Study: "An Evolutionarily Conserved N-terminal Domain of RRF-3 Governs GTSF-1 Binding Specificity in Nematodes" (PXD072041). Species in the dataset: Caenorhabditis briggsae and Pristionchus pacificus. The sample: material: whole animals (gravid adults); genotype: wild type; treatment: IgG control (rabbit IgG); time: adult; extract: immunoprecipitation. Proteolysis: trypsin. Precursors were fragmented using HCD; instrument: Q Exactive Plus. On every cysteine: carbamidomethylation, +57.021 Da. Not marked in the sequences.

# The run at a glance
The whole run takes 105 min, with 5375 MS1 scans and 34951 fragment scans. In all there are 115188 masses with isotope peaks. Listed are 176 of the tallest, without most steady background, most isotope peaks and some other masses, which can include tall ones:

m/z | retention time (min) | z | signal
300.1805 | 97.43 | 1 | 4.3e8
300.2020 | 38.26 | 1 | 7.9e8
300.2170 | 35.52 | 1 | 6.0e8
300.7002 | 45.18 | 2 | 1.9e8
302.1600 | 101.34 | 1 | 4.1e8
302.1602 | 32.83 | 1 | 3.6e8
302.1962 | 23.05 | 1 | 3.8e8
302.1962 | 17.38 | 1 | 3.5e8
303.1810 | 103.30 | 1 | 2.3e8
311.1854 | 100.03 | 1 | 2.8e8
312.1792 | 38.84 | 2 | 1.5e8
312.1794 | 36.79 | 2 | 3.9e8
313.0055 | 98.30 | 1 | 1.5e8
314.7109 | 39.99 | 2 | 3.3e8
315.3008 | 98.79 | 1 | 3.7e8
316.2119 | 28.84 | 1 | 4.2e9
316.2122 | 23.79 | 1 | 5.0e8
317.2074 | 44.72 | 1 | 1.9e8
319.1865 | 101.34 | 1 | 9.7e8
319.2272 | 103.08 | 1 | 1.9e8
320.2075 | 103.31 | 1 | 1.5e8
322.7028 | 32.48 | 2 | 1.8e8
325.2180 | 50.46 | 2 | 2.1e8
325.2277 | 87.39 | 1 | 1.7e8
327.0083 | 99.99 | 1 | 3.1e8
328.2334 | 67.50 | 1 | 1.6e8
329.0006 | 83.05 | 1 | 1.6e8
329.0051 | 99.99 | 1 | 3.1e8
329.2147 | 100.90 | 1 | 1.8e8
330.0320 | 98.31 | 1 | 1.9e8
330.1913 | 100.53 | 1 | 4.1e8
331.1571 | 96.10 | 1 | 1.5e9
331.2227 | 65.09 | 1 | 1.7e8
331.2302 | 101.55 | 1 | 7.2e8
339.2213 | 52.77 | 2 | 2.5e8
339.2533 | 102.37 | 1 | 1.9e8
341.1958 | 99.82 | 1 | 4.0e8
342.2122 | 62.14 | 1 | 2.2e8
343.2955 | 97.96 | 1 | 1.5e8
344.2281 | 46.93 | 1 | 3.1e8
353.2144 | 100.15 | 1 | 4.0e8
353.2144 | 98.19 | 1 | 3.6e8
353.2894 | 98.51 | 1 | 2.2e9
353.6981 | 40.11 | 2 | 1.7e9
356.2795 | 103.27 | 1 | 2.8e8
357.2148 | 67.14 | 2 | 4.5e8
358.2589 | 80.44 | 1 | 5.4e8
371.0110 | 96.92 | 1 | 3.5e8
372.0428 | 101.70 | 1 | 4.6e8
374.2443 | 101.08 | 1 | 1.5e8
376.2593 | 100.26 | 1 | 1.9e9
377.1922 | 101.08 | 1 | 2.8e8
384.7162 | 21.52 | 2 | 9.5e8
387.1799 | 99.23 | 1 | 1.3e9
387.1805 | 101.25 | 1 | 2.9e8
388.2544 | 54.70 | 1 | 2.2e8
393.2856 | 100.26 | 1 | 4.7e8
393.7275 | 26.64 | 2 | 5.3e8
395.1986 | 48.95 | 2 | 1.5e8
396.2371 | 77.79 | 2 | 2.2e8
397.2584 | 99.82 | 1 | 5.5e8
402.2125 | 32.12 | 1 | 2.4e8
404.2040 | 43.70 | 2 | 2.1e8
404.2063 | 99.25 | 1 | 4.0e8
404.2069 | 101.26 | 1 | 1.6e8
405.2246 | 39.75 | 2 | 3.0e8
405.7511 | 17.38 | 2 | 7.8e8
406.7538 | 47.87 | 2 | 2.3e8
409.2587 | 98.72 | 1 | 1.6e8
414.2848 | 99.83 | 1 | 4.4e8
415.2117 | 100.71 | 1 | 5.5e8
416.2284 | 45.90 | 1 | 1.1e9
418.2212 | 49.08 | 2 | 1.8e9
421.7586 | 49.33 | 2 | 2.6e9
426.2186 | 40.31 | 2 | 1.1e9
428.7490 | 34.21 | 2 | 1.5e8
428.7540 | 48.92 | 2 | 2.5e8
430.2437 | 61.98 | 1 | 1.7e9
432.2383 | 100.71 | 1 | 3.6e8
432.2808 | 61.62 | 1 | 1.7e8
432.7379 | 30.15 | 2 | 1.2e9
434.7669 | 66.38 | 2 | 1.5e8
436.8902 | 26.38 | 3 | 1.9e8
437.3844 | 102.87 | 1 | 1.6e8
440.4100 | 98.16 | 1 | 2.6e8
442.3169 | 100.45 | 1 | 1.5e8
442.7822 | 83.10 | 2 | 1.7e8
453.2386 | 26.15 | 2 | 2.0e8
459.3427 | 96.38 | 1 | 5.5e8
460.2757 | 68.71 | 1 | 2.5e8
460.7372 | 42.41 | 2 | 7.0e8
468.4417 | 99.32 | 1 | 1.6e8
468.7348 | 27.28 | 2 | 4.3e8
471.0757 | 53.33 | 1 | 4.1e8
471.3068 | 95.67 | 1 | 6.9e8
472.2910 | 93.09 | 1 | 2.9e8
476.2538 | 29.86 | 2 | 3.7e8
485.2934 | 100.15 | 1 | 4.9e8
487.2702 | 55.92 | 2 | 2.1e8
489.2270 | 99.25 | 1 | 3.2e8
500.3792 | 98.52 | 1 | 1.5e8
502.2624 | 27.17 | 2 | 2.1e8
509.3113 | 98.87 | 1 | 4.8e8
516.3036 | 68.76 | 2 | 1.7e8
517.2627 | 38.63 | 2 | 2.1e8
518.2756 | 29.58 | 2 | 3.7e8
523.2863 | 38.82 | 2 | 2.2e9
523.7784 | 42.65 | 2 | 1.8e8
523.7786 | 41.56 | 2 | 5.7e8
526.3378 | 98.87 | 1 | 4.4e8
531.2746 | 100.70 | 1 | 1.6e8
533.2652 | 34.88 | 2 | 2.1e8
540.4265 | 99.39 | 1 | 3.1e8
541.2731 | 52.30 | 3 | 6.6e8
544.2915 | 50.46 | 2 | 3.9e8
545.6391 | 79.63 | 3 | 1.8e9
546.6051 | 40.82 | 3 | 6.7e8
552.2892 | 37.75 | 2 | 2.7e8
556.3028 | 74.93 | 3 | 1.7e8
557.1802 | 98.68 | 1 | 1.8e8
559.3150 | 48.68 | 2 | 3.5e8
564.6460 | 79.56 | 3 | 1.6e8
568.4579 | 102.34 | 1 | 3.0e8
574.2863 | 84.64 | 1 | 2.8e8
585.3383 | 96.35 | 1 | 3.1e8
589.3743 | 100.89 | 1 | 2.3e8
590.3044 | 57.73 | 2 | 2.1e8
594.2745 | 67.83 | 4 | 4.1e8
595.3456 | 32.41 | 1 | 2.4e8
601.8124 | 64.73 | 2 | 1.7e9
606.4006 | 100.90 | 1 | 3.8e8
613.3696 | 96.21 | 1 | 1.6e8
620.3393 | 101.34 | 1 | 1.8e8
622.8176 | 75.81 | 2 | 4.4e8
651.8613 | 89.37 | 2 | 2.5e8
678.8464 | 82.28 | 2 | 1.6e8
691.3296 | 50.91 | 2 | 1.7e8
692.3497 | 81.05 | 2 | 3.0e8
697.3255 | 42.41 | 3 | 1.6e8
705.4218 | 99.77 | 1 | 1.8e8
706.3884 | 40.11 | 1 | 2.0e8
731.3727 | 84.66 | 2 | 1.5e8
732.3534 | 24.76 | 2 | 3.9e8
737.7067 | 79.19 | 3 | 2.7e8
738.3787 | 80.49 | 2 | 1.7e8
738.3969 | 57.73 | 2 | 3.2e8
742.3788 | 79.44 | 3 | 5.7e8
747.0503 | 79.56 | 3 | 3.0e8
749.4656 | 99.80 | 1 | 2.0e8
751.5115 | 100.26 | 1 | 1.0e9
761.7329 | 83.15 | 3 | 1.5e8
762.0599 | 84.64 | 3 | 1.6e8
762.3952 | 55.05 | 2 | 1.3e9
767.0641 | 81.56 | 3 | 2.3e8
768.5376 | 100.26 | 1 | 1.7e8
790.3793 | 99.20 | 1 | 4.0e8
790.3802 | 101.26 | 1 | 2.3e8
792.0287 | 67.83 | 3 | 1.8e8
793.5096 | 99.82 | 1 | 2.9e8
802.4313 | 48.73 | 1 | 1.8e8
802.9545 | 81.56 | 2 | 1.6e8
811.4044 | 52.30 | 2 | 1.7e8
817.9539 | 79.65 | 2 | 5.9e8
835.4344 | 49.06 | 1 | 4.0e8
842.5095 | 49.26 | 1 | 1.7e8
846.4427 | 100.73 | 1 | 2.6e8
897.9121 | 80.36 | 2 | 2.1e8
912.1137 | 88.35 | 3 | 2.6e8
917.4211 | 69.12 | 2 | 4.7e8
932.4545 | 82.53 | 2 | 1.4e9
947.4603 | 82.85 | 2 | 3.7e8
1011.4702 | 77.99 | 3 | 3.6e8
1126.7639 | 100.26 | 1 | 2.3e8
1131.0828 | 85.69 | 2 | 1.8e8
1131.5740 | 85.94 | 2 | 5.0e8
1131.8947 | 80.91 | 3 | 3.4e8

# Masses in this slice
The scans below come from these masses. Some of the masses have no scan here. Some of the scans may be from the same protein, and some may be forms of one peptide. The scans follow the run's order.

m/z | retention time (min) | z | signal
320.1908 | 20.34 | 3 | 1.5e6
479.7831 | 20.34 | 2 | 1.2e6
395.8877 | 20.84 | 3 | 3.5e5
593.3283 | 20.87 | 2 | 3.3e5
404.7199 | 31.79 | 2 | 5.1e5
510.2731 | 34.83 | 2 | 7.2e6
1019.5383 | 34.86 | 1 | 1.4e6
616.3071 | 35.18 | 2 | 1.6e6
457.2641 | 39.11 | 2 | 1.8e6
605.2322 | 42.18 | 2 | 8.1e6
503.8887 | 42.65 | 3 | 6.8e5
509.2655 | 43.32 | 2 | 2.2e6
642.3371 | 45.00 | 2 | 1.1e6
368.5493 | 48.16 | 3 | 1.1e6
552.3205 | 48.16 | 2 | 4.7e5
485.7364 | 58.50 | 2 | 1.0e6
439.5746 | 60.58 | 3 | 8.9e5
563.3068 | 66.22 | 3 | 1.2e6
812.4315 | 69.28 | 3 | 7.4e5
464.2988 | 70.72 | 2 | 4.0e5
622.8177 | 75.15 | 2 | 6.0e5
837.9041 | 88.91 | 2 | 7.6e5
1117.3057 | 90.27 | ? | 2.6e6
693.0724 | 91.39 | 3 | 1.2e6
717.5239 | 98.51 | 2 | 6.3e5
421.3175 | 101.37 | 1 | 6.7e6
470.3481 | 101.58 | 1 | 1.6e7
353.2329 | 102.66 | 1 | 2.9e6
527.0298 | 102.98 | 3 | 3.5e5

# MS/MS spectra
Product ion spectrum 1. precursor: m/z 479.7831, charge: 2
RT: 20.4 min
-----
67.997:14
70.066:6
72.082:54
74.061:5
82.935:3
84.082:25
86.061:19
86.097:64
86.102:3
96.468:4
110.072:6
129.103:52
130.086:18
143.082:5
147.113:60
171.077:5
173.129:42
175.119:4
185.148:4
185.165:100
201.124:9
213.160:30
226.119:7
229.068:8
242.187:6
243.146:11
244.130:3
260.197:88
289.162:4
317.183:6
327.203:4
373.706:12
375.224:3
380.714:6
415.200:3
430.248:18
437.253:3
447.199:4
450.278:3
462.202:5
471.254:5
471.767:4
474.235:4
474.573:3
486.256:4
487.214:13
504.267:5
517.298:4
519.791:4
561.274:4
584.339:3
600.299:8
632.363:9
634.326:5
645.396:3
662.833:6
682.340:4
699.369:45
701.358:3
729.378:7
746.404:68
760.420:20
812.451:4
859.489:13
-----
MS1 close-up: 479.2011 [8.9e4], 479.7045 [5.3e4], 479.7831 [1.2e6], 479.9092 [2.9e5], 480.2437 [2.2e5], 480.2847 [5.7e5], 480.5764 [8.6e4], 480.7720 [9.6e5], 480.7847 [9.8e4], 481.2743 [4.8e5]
Putative peptide: VINKEDIK
Probability correct: 99%
Marked peaks:
  185.165 a2
  260.197 y2
  746.404 y6
  86.097 immonium L/I
  147.113 y1
  72.082 immonium V
  129.103 y1-H2O
  699.369 b6
  213.160 b2
  84.082 immonium K-NH3
  430.248 y7++
  130.086 y1-NH3
  487.214 NKED internal
  859.489 y7
  373.706 y6++
  243.146 NK internal
  632.363 y5
  729.378 y6-NH3
  242.187 y2-H2O
  504.267 y4
  327.203 b3
  812.451 b7
  486.256 y4-H2O
  682.340 b6-NH3
  375.224 y3
  584.339 b5

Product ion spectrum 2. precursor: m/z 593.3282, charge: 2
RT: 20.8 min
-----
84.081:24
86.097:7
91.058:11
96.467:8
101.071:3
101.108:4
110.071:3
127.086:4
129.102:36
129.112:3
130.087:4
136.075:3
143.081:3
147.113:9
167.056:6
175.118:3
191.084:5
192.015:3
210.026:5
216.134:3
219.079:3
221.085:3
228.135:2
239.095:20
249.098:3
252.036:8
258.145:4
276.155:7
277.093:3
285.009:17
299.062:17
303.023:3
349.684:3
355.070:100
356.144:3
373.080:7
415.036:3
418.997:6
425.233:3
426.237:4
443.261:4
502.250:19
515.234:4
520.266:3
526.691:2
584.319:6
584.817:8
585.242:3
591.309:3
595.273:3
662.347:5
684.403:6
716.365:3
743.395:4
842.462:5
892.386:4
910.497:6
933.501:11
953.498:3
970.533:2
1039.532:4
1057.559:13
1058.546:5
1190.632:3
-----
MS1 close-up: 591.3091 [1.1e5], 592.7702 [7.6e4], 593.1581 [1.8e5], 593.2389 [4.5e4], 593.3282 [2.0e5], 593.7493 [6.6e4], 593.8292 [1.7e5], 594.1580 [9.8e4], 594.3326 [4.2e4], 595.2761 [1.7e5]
Putative peptide: KSQVLQPEEK
Probability correct: 99%
Marked peaks:
  129.102 y1-H2O
  84.081 immonium K-NH3
  502.250 y4
  1057.559 y9
  147.113 y1
  584.817 prec-NH3++
  86.097 immonium L/I
  276.155 y2
  684.403 b6
  584.319 prec-H2O++
  910.497 b8
  842.462 y7
  258.145 y2-H2O
  101.108 a1
  743.395 y6
  1039.532 b9
  426.237 b4-NH3
  443.261 b4
  130.087 y1-NH3
  101.071 immonium Q
  356.144 PEE internal
  953.498 y8-NH3
  216.134 b2
  520.266 b9++
  970.533 y8

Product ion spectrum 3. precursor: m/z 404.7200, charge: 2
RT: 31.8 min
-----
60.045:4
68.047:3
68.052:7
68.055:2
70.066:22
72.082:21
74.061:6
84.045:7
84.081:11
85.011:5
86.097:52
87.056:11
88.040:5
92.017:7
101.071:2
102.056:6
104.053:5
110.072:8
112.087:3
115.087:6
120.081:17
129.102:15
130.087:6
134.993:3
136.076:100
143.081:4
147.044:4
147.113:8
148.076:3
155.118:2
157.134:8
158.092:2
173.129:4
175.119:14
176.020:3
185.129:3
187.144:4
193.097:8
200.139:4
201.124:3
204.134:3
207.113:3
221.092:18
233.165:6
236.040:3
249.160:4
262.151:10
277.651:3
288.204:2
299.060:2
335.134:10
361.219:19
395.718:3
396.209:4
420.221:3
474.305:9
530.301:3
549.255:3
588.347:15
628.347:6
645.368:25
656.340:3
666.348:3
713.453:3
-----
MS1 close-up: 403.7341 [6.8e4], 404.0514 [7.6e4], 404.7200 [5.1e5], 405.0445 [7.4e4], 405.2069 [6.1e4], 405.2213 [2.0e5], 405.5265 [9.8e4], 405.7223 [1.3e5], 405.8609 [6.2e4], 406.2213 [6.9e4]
Putative peptide: YGNIVSR
Probability correct: 99%
Marked peaks:
  136.076 immonium Y
  86.097 immonium L/I
  645.368 y6
  72.082 immonium V
  361.219 y3
  221.092 b2
  588.347 y5
  175.119 y1
  87.056 immonium N
  335.134 b3
  262.151 y2
  474.305 y4
  193.097 a2
  628.347 y6-NH3
  60.045 immonium S
  396.209 prec-NH3++
  395.718 prec-H2O++
  112.087 immonium R-NH3
  158.092 y1-NH3

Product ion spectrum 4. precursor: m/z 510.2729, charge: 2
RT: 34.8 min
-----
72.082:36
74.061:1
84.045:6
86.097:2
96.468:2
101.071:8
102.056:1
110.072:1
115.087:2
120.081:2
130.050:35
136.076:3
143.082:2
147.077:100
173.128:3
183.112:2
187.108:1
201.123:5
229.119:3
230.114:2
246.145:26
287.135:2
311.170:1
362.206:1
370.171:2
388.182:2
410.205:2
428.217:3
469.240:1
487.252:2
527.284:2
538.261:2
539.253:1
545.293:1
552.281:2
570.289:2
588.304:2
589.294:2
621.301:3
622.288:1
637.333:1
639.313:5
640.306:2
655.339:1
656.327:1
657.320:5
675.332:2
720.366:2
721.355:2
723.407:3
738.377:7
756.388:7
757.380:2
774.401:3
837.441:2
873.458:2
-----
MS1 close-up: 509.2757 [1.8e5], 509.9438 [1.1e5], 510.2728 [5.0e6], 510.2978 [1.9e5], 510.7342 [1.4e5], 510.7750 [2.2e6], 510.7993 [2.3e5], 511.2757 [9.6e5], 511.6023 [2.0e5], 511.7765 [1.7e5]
Putative peptide: VTQGTTSVVQ
Probability correct: 99%
Marked peaks:
  147.077 y1
  72.082 immonium V
  130.050 y1-NH3
  246.145 y2
  101.071 immonium Q
  756.388 b8-H2O
  84.045 immonium Q-NH3
  201.123 b2
  657.320 b7-H2O
  229.119 y2-NH3
  173.128 a2
  774.401 b8
  675.332 b7
  183.112 b2-H2O
  570.289 b6-H2O
  757.380 b8-NH3
  487.252 b5
  388.182 TQGT internal
  588.304 b6
  287.135 TQG internal
  230.114 TQ internal
  311.170 b3-H2O
  187.108 SV internal
  469.240 b5-H2O
  74.061 immonium T

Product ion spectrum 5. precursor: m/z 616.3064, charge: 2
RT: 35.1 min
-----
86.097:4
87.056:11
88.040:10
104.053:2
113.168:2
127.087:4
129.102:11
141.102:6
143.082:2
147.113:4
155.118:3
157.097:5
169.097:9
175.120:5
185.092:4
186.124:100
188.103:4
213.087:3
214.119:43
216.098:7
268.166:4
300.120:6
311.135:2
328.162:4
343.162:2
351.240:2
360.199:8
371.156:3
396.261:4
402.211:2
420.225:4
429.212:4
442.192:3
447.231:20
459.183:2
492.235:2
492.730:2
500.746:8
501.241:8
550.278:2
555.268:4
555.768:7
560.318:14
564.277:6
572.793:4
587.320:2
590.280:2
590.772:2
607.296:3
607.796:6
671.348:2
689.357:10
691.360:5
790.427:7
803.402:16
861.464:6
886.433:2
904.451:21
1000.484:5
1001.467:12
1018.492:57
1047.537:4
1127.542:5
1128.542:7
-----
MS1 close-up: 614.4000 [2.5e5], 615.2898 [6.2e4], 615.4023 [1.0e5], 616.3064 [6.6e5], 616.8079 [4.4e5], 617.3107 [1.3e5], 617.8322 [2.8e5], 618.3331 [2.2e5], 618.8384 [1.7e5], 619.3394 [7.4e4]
Putative peptide: NVNTNELSGGAR
Probability correct: 99%
Marked peaks:
  186.124 a2
  1018.492 y10
  214.119 b2
  904.451 y9
  447.231 y5
  803.402 y8
  560.318 y6
  1001.467 y10-NH3
  87.056 a1
  689.357 y7
  500.746 y10-H2O++
  501.241 y10-NH3++
  360.199 y4
  216.098 NT internal
  607.796 prec-NH3++
  1000.484 y10-H2O
  175.120 y1
  328.162 b3
  429.212 b4
  86.097 immonium L/I
  188.103 NT-CO internal
  607.296 prec-H2O++
  886.433 y9-H2O
  311.135 b3-NH3
  671.348 y7-H2O
  459.183 NTNE internal
  550.278 y11-H2O++

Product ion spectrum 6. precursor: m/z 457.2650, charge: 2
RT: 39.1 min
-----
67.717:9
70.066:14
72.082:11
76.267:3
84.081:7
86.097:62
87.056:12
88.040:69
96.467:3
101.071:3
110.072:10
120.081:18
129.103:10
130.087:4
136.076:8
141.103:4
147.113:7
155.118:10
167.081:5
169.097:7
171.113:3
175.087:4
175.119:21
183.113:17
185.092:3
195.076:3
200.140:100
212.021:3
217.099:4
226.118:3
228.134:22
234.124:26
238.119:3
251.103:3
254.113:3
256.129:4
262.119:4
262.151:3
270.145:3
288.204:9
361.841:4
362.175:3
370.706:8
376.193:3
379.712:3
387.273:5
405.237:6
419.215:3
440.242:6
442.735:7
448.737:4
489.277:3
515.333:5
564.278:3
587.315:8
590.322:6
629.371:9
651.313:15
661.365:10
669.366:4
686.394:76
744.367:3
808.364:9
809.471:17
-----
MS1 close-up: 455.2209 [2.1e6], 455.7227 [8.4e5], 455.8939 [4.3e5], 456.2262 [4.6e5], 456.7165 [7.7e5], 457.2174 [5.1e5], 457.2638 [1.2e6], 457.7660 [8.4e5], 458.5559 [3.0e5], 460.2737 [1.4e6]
Putative peptide: NLGNQVIR
Probability correct: 99%
Marked peaks:
  200.140 a2
  686.394 y6
  86.097 immonium L/I
  228.134 b2
  175.119 y1
  87.056 a1
  72.082 immonium V
  288.204 y2
  629.371 y5
  387.273 y3
  515.333 y4
  669.366 y6-NH3
  171.113 LG internal
  101.071 immonium Q

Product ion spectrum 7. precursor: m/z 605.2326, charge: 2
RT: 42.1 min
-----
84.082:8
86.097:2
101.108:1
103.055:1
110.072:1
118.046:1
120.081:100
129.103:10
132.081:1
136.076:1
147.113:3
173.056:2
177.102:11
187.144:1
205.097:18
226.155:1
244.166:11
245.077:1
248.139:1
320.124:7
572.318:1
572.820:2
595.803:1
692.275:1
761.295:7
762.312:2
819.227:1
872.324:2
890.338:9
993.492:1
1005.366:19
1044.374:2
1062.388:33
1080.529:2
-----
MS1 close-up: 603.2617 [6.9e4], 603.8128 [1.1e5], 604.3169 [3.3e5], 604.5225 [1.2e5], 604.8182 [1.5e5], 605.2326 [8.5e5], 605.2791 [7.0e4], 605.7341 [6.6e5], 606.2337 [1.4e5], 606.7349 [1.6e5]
Putative peptide: not identified

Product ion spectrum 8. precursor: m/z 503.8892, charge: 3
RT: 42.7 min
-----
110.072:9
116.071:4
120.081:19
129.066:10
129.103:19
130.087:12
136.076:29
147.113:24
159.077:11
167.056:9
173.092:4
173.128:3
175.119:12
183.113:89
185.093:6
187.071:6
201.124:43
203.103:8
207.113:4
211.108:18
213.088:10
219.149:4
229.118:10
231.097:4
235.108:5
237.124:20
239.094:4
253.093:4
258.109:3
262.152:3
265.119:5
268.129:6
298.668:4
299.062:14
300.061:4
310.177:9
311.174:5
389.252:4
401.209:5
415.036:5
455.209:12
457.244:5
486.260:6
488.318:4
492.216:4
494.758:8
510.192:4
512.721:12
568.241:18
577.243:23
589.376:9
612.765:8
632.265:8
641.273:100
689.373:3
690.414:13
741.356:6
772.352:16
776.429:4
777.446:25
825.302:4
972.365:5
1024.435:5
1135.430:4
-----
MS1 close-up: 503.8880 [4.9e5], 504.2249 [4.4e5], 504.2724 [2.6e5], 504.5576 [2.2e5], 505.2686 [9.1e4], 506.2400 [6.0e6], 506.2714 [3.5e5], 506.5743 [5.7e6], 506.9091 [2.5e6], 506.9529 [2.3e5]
Putative peptide: EVGAEDHGEEFYK
Probability correct: 99%
Marked peaks:
  641.273 y11++
  201.124 a2
  136.076 immonium Y
  147.113 y1
  577.243 y9++
  129.103 y1-H2O
  120.081 immonium F
  211.108 b2-H2O
  568.241 y9-H2O++
  772.352 y6
  455.209 y7++
  512.721 y8++
  130.087 y1-NH3
  159.077 GE-CO internal
  129.066 GA internal
  229.118 b2
  110.072 immonium H
  310.177 y2
  612.765 y10++
  632.265 y11-H2O++
  268.129 b3-H2O
  187.071 GE internal
  457.244 y3
  1024.435 y8
  253.093 DH internal
  258.109 GAE internal

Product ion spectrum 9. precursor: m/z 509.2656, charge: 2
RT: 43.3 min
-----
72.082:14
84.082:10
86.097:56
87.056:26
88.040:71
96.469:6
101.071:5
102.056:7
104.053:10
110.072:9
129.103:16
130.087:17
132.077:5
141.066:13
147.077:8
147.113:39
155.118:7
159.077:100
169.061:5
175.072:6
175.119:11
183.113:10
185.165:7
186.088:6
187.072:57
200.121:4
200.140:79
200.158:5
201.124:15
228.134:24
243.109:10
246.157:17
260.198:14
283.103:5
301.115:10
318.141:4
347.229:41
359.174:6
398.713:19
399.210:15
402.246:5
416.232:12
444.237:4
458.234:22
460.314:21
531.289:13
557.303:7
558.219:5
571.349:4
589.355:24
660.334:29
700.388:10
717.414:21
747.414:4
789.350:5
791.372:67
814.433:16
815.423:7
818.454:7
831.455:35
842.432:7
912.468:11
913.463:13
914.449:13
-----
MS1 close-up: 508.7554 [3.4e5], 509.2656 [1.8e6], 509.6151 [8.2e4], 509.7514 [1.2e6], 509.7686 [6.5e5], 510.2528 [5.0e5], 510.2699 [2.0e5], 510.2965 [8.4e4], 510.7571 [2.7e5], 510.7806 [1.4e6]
Putative peptide: DANQEISLK
Probability correct: 99%
Marked peaks:
  159.077 a2
  88.040 a1
  187.072 b2
  86.097 immonium L/I
  347.229 y3
  147.113 y1
  831.455 y7
  87.056 immonium N
  589.355 y5
  460.314 y4
  717.414 y6
  130.087 y1-NH3
  129.103 y1-H2O
  814.433 y7-NH3
  201.124 IS internal
  260.198 y2
  416.232 y7++
  84.082 immonium K-NH3
  301.115 b3
  700.388 y6-NH3
  183.113 IS-H2O internal
  243.109 NQ internal
  102.056 immonium E
  186.088 AN internal
  558.219 b5
  169.061 b2-H2O
  101.071 immonium Q
  283.103 b3-H2O
  571.349 y5-H2O

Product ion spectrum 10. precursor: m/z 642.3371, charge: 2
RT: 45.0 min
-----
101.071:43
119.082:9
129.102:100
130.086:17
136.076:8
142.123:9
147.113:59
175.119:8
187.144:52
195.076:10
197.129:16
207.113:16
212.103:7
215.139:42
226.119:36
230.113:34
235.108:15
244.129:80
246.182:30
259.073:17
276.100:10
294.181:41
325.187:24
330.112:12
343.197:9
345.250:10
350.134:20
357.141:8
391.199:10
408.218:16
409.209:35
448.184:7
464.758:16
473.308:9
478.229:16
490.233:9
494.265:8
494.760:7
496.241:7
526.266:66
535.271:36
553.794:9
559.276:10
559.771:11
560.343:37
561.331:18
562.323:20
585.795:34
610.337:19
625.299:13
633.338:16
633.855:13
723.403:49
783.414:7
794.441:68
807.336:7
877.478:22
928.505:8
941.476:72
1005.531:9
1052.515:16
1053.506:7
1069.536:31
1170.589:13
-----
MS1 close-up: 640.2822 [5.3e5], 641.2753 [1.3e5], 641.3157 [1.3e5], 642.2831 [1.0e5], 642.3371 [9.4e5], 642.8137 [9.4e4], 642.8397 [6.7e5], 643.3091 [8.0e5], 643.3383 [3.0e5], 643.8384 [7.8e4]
Putative peptide: ITQM(ox)AYSQVVK
Probability correct: 99%
Marked peaks:
  129.102 y1-H2O
  941.476 y8
  794.441 y7
  526.266 y9-H2O++
  147.113 y1
  187.144 a2
  723.403 y6
  101.071 immonium Q
  215.139 b2
  560.343 y5
  535.271 y9++
  230.113 TQ internal
  585.795 y10++
  1069.536 y9
  246.182 y2
  325.187 b3-H2O
  877.478 y8-CH4SO
  610.337 prec-CH4SO++
  130.086 y1-NH3
  1052.515 y9-NH3
  197.129 b2-H2O
  478.229 YSQV internal
  207.113 AY-CO internal
  633.338 prec-H2O++
  235.108 AY internal
  1170.589 y10
  276.100 QM(ox) internal
  345.250 y3
  473.308 y4
  490.233 b4
  553.794 y10-CH4SO++
  343.197 b3
  1005.531 y9-CH4SO
  136.076 immonium Y
  212.103 TQ-H2O internal
  448.184 TQM(ox)A internal

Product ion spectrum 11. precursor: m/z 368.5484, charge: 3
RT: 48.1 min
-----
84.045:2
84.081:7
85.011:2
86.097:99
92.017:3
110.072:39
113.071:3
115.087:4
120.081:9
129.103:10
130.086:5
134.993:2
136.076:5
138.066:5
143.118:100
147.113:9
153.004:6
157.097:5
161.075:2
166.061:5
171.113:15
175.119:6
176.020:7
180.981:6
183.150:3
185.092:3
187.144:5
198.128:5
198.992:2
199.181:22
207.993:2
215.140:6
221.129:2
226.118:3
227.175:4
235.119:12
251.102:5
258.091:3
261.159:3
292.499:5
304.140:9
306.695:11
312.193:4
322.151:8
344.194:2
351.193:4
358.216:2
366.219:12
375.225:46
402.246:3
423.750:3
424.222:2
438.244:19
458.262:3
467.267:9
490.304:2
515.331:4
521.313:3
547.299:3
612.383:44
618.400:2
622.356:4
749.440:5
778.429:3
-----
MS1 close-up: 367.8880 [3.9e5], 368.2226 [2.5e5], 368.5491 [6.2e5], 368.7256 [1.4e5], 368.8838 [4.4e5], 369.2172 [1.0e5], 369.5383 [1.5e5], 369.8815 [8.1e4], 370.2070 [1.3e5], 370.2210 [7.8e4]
Putative peptide: GISPHPINLR
Probability correct: 99%
Marked peaks:
  143.118 a2
  86.097 immonium L/I
  375.225 y6++
  612.383 y5
  110.072 immonium H
  171.113 b2
  235.119 PH internal
  306.695 y5++
  467.267 y8++
  304.140 SPH-H2O internal
  322.151 SPH internal
  175.119 y1
  157.097 SP-CO internal
  749.440 y6
  515.331 y4
  423.750 y7++
  185.092 SP internal
  402.246 y3
  458.262 y8-H2O++

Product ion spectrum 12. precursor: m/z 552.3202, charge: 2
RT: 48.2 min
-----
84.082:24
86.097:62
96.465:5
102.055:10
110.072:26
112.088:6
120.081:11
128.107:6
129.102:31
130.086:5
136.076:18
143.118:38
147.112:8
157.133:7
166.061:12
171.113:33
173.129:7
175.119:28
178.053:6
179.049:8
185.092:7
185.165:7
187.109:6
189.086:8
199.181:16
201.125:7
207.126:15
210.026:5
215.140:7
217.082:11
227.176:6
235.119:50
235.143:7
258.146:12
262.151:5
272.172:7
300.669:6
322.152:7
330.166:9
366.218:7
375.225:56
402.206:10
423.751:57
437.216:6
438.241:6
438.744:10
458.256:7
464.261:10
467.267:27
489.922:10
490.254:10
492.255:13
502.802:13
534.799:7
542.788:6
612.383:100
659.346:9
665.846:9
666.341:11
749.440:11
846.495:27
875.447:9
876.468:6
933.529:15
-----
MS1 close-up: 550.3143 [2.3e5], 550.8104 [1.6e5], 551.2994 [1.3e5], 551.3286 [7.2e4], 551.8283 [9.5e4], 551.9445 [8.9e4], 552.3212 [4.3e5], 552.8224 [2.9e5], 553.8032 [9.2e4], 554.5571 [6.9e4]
The same neutral mass as scan 11, in a different charge state and at about the same time. The peaks in common include that scan's b2, y1, y5, y6, y6++, y7++ and y8++.
Putative peptide: GISPHPINLR
Probability correct: 95%
Marked peaks:
  612.383 y5
  86.097 immonium L/I
  423.751 y7++
  375.225 y6++
  235.119 PH internal
  143.118 a2
  171.113 b2
  175.119 y1
  846.495 y7
  467.267 y8++
  110.072 immonium H
  933.529 y8
  207.126 PH-CO internal
  492.255 b5
  258.146 b3
  749.440 y6
  464.261 a5
  173.129 IS-CO internal
  201.125 IS internal
  322.152 SPH internal
  185.092 SP internal
  112.088 immonium R-NH3

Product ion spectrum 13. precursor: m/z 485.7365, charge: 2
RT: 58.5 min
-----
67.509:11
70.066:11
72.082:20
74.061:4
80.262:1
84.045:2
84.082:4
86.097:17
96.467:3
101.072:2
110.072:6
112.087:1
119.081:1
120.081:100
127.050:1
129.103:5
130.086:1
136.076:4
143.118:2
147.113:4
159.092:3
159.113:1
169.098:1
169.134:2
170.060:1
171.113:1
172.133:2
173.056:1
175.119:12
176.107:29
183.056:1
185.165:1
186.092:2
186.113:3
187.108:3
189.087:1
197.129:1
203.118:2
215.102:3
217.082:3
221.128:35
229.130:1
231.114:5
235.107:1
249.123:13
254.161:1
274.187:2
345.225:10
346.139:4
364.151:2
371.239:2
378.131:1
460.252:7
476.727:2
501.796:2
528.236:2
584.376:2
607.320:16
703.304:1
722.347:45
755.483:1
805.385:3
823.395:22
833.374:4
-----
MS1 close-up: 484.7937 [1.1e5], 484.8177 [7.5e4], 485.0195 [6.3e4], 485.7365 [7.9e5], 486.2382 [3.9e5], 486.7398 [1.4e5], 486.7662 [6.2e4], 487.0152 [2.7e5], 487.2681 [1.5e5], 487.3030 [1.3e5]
Putative peptide: FTDFDAVR
Probability correct: 99%
Marked peaks:
  120.081 immonium F
  722.347 y6
  221.128 a2
  823.395 y7
  72.082 immonium V
  607.320 y5
  249.123 b2
  175.119 y1
  345.225 y3
  460.252 y4
  231.114 b2-H2O
  346.139 b3-H2O
  74.061 immonium T
  217.082 TD internal
  805.385 y7-H2O
  274.187 y2
  476.727 prec-H2O++
  364.151 b3
  143.118 AV-CO internal
  189.087 TD-CO internal
  112.087 immonium R-NH3
  171.113 AV internal
  378.131 DFD internal

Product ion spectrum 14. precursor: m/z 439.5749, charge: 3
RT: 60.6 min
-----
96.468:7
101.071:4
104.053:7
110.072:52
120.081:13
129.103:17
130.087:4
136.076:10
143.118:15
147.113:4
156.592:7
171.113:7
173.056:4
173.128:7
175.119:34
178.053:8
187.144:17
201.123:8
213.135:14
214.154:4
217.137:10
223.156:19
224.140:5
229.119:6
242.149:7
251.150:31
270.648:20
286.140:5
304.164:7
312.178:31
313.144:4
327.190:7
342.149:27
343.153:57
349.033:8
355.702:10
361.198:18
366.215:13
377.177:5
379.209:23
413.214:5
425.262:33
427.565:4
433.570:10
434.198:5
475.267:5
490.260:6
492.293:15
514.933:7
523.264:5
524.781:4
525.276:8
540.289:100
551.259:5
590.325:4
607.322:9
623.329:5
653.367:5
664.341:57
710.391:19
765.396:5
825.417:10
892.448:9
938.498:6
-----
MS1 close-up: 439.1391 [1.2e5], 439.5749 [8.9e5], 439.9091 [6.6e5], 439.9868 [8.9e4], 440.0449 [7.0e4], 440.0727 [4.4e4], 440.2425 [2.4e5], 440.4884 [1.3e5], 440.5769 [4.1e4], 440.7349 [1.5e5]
Putative peptide: HLQLDGIDLHR
Probability correct: 99%
Marked peaks:
  540.289 y4
  664.341 b6
  110.072 immonium H
  175.119 y1
  425.262 y3
  312.178 y2
  251.150 b2
  379.209 b3
  270.648 y4++
  710.391 y6
  223.156 a2
  361.198 b3-H2O
  143.118 GI-CO internal
  492.293 b4
  213.135 y3++
  433.570 prec-H2O+++
  825.417 y7
  355.702 y6++
  607.322 b5
  892.448 b8
  201.123 LD-CO internal
  525.276 y9-NH3++
  304.164 b5++
  242.149 LQ internal
  156.592 y2++
  171.113 GI internal
  327.190 y5++
  229.119 LD internal
  938.498 y8
  286.140 LDG internal
  523.264 y4-NH3
  653.367 y5
  413.214 y7++
  475.267 b4-NH3
  173.056 DG internal
  101.071 immonium Q
  524.781 y9-H2O++
  214.154 LQ-CO internal
  590.325 y10++

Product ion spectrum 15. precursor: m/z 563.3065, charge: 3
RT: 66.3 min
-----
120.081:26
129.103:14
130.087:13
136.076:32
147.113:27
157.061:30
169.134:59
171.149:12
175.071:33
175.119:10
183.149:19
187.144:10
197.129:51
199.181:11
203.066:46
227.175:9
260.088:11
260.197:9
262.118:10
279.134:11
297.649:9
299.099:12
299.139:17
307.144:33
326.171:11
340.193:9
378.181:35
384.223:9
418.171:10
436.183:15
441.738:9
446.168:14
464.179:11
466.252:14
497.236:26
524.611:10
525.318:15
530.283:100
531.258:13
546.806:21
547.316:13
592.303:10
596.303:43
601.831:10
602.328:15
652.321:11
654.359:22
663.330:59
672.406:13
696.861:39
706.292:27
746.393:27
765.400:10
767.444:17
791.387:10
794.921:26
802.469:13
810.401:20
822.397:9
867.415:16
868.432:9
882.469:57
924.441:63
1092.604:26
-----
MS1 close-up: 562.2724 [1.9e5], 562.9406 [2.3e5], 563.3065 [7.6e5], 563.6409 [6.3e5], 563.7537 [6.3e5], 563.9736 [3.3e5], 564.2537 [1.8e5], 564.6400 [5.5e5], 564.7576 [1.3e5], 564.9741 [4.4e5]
Putative peptide: VPVGDQPIDIEHQIK
Probability correct: 99%
Marked peaks:
  530.283 y14+++
  169.134 a2
  882.469 y7
  197.129 b2
  596.303 b6
  696.861 y12++
  746.393 y13++
  147.113 y1
  497.236 PVGDQ internal
  1092.604 y9
  794.921 y14++
  654.359 y5
  546.806 y9++
  767.444 y6
  602.328 y10-NH3++
  525.318 y4
  129.103 y1-H2O
  130.087 y1-NH3
  326.171 PID internal
  601.831 y10-H2O++
  384.223 y6++
  260.197 y2
  441.738 y7++
Apparently also in the isolation window: SDGGFVWACK (2+, m/z 563.75): b2 203.066, b3 260.088, y2 307.144, y3 378.181, b5 464.179, y5 663.330, y6 810.401, y7 867.415, y8 924.441

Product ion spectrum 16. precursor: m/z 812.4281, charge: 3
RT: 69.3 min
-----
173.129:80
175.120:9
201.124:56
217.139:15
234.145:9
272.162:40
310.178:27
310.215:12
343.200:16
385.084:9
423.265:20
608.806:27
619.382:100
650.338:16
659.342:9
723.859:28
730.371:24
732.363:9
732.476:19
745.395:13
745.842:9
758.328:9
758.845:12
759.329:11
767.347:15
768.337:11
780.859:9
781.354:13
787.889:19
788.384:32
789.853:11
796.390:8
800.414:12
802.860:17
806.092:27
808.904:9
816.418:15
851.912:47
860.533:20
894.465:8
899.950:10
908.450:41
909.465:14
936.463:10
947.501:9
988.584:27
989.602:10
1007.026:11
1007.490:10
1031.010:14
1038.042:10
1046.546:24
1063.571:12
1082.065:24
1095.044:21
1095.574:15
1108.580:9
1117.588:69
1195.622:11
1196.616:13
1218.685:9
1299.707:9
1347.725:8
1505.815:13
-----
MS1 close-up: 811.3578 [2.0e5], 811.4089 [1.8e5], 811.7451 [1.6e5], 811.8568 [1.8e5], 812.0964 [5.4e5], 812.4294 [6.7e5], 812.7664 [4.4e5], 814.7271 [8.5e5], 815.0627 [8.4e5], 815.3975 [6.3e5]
Putative peptide: SLAAAQHHLGTETEQQIPVLYK as its M+1 isotope
Probability correct: 99%
Marked peaks:
  619.382 y5
  173.129 a2
  1117.588 y20++
  201.124 b2
  851.912 b16++
  908.450 b17++
  272.162 b3
  788.384 b15++ iso1
  723.859 b14++
  806.092 prec-H2O+++
  988.584 y8
  310.178 y2
  608.806 b12++
  1082.065 y19++
  1046.546 y18++
  860.533 y7
  423.265 y3
  787.889 b15++
  732.476 y6
  343.200 b4
  650.338 b13-H2O++
  816.418 b8
  1505.815 y13
  745.395 y20+++
  310.215 IPV internal
  1038.042 y18-NH3++
  899.950 b17-NH3++
  1108.580 y20-H2O++
  659.342 b13++
  1218.685 y10
  1347.725 y11

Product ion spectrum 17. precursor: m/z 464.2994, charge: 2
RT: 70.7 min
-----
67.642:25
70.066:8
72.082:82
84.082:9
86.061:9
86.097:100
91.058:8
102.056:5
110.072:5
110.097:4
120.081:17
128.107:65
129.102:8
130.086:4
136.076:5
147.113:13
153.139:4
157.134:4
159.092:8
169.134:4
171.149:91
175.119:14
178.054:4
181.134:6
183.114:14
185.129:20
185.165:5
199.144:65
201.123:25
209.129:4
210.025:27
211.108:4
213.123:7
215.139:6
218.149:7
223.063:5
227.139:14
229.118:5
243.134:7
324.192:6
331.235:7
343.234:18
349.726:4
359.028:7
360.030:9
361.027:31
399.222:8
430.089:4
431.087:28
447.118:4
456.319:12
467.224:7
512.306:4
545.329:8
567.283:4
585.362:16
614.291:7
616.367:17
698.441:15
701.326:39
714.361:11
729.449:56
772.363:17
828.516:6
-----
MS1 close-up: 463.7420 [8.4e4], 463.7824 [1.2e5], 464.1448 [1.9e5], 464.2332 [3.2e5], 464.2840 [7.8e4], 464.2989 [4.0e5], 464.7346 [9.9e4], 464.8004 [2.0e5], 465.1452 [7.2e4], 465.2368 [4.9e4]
Putative peptide: VVLADVIAK
Probability correct: 95%
Marked peaks:
  86.097 immonium L/I
  171.149 a2
  72.082 immonium V
  199.144 b2
  729.449 y7
  201.123 y2-NH3
  185.129 LA internal
  616.367 y6
  147.113 y1
  84.082 immonium K-NH3
  399.222 VLAD internal
  129.102 y1-H2O
  545.329 y5
  218.149 y2
  331.235 y3
  828.516 y8
  181.134 b2-H2O
  157.134 LA-CO internal
  130.086 y1-NH3

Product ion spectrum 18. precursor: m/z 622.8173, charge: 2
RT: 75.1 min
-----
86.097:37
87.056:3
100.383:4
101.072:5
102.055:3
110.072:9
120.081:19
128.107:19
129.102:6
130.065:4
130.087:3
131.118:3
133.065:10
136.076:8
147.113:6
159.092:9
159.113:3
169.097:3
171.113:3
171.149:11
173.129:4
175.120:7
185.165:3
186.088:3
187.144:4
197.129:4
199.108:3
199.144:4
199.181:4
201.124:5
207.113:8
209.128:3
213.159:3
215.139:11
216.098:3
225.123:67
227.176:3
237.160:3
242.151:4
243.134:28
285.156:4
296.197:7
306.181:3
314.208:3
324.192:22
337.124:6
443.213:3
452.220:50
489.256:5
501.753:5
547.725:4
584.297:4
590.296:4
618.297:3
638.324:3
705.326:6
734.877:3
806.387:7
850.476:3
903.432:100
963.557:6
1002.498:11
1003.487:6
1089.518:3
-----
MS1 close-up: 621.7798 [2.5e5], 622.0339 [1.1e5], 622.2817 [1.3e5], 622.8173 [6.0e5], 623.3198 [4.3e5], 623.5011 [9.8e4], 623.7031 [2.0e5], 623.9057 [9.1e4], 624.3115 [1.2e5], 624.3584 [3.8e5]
Putative peptide: unknown

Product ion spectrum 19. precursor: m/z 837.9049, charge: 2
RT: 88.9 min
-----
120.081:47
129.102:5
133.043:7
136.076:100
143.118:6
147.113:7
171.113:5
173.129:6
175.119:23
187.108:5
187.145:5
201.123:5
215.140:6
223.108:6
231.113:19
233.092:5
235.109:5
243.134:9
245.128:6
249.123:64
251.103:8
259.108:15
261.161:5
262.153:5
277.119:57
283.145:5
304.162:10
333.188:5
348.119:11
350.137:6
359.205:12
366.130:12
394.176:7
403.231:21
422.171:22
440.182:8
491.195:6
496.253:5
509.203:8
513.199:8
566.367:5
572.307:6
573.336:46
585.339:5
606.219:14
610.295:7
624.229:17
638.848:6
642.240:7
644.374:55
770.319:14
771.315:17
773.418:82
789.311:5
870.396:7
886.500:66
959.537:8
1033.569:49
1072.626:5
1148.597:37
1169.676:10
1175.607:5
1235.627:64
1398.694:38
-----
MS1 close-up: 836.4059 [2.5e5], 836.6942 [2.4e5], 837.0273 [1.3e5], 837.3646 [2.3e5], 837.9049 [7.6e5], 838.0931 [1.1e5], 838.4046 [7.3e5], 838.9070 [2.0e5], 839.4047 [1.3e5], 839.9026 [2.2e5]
Putative peptide: EFYSDFLEAGLVER
Probability correct: 99%
Marked peaks:
  136.076 immonium Y
  773.418 y7
  886.500 y8
  249.123 a2
  1235.627 y11
  277.119 b2
  644.374 y6
  1033.569 y9
  120.081 immonium F
  573.336 y5
  1398.694 y12
  1148.597 y10
  175.119 y1
  422.171 b3-H2O
  403.231 y3
  624.229 b5-H2O
  259.108 b2-H2O
  366.130 YSD internal
  348.119 YSD-H2O internal
  304.162 y2
  243.134 LE internal
  251.103 YS internal
  440.182 b3
  509.203 b4-H2O
  513.199 FYSD internal
  642.240 b5
  215.140 LE-CO internal
  350.137 SDF internal
  223.108 YS-CO internal
  143.118 GL-CO internal
  261.161 FL internal
  789.311 b6
  171.113 GL internal
  233.092 YS-H2O internal

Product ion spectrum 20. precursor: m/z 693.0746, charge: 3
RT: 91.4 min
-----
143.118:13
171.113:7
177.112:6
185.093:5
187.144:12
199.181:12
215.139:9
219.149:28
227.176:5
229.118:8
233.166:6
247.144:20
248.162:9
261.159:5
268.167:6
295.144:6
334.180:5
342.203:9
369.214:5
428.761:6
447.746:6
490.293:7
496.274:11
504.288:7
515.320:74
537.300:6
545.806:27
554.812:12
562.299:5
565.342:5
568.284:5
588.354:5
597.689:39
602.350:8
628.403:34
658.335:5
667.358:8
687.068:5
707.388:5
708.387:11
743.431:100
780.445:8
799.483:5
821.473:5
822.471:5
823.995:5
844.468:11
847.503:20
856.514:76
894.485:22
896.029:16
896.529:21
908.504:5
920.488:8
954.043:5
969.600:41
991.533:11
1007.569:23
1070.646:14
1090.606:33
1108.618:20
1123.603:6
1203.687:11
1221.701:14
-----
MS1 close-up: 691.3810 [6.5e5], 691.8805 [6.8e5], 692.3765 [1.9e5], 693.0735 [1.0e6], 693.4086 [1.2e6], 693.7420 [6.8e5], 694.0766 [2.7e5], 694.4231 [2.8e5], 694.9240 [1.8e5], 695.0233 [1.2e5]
Putative peptide: VFSPHVLNLTLIDLPGLTK
Probability correct: 99%
Marked peaks:
  743.431 y7
  856.514 y8
  515.320 y5
  969.600 y9
  628.403 y6
  1090.606 b10-H2O
  219.149 a2
  545.806 b10-H2O++
  1007.569 b9
  894.485 b8
  247.144 b2
  1108.618 b10
  1070.646 y10
  1221.701 b11
  143.118 GL-CO internal
  199.181 LI-CO internal
  554.812 b10++
  187.144 LT-CO internal
  1203.687 b11-H2O
  248.162 y2
  215.139 LT internal
  342.203 LID internal
  667.358 b6
  780.445 b7
  229.118 ID internal
  602.350 b11-H2O++
  171.113 GL internal
  504.288 b9++
  268.167 LPG internal
  428.761 y8++
  447.746 b8++
  369.214 PGLT internal
  227.176 LI internal
  334.180 b3
  821.473 b15-H2O++
  568.284 b5
  823.995 y15++
  185.093 SP internal
  687.068 prec-H2O+++

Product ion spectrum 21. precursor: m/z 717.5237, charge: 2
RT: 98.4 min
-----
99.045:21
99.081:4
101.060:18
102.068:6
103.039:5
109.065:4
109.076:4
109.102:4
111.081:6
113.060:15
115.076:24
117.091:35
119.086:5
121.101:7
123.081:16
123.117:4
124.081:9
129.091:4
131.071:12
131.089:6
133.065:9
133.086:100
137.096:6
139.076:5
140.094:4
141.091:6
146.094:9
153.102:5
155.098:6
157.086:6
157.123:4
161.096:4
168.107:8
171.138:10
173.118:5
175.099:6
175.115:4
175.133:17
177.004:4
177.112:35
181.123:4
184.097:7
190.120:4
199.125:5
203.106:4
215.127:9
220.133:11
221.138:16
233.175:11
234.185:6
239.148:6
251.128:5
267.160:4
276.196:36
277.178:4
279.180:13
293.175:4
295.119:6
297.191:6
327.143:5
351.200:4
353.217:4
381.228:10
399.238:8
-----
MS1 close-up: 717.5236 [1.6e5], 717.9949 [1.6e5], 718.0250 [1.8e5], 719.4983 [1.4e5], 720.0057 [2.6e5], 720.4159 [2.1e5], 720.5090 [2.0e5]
Putative peptide: no peptide assigned

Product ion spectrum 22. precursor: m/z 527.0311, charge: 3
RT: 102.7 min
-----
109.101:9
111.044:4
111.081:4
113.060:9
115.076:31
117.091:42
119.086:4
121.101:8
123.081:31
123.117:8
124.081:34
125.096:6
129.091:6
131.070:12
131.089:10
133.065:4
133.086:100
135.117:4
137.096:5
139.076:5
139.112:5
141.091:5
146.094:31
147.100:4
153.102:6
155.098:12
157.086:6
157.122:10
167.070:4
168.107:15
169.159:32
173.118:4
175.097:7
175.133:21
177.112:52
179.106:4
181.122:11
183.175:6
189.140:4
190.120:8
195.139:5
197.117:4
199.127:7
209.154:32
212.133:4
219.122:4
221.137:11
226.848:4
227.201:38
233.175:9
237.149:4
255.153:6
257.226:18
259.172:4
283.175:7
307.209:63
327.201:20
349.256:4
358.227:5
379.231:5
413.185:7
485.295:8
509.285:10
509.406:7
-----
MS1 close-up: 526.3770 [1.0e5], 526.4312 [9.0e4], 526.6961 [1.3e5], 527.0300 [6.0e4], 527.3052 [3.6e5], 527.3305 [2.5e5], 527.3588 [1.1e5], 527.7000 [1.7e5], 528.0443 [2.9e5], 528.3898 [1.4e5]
Putative peptide: no reliable match

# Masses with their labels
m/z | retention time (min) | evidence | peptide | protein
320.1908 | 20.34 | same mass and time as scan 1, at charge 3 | VINKEDIK | Spg-7 (A0A2A6C509)
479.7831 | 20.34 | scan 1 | VINKEDIK | Spg-7 (A0A2A6C509)
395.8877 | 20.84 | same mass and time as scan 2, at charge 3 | KSQVLQPEEK | Spg-7 (A0A2A6C509)
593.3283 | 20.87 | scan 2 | KSQVLQPEEK | Spg-7 (A0A2A6C509)
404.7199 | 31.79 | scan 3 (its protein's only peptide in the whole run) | YGNIVSR | Tag-10 (A0A2A6BYR6) (rests on one peptide)
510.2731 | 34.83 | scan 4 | VTQGTTSVVQ | -
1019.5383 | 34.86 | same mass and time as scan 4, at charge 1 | VTQGTTSVVQ | -
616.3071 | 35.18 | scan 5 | NVNTNELSGGAR | Dynamin (A0A2A6BF09)
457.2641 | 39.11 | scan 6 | NLGNQVIR | Dynamin (A0A2A6BF09)
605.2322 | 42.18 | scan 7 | unknown | -
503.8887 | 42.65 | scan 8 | EVGAEDHGEEFYK | Uncharacterized protein (A0A2A6D352)
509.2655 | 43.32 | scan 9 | DANQEISLK | Spg-7 (A0A2A6C509)
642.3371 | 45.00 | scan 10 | ITQM(ox)AYSQVVK | Spg-7 (A0A2A6C509)
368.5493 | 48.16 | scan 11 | GISPHPINLR | Dynamin (A0A2A6BF09)
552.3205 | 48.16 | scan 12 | GISPHPINLR | Dynamin (A0A2A6BF09)
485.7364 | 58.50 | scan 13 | FTDFDAVR | Dynamin (A0A2A6BF09)
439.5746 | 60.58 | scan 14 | HLQLDGIDLHR | Uncharacterized protein (A0A2A6D352)
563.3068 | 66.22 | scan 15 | VPVGDQPIDIEHQIK | Dynamin (A0A2A6BF09)
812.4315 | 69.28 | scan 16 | SLAAAQHHLGTETEQQIPVLYK as its M+1 isotope | Spg-7 (A0A2A6C509)
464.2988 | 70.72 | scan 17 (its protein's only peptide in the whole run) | VVLADVIAK | MOSC domain-containing protein (A0A2A6CBI4) (rests on one peptide)
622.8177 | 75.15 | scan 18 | unknown | -
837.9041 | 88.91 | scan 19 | EFYSDFLEAGLVER | Spg-7 (A0A2A6C509)
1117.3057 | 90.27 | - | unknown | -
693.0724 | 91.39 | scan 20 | VFSPHVLNLTLIDLPGLTK | Dynamin (A0A2A6BF09)
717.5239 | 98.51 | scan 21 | unknown | -
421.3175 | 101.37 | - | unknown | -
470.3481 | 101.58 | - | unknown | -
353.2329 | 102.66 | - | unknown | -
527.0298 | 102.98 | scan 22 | unknown | -

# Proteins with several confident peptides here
- Scans 1, 2, 9, 10, 16 and 19: 6 peptides of Spg-7 (WBGene00278533, A0A2A6C509, Pristionchus pacificus). These scans cover residues 151-164, 200-221, 282-289, 520-528, 544-553 and 638-648 of its 778 residues.
- Scans 5, 6, 11, 12, 13, 15 and 20: 6 peptides of Dynamin (WBGene00113296, A0A2A6BF09, Pristionchus pacificus). These scans cover residues 193-200, 216-259, 453-464 and 616-623 of its 694 residues.
- Scans 8 and 14: 2 peptides of Uncharacterized protein (WBGene00110053, A0A2A6D352, Pristionchus pacificus). These scans cover residues 61-73 and 92-102 of its 1043 residues.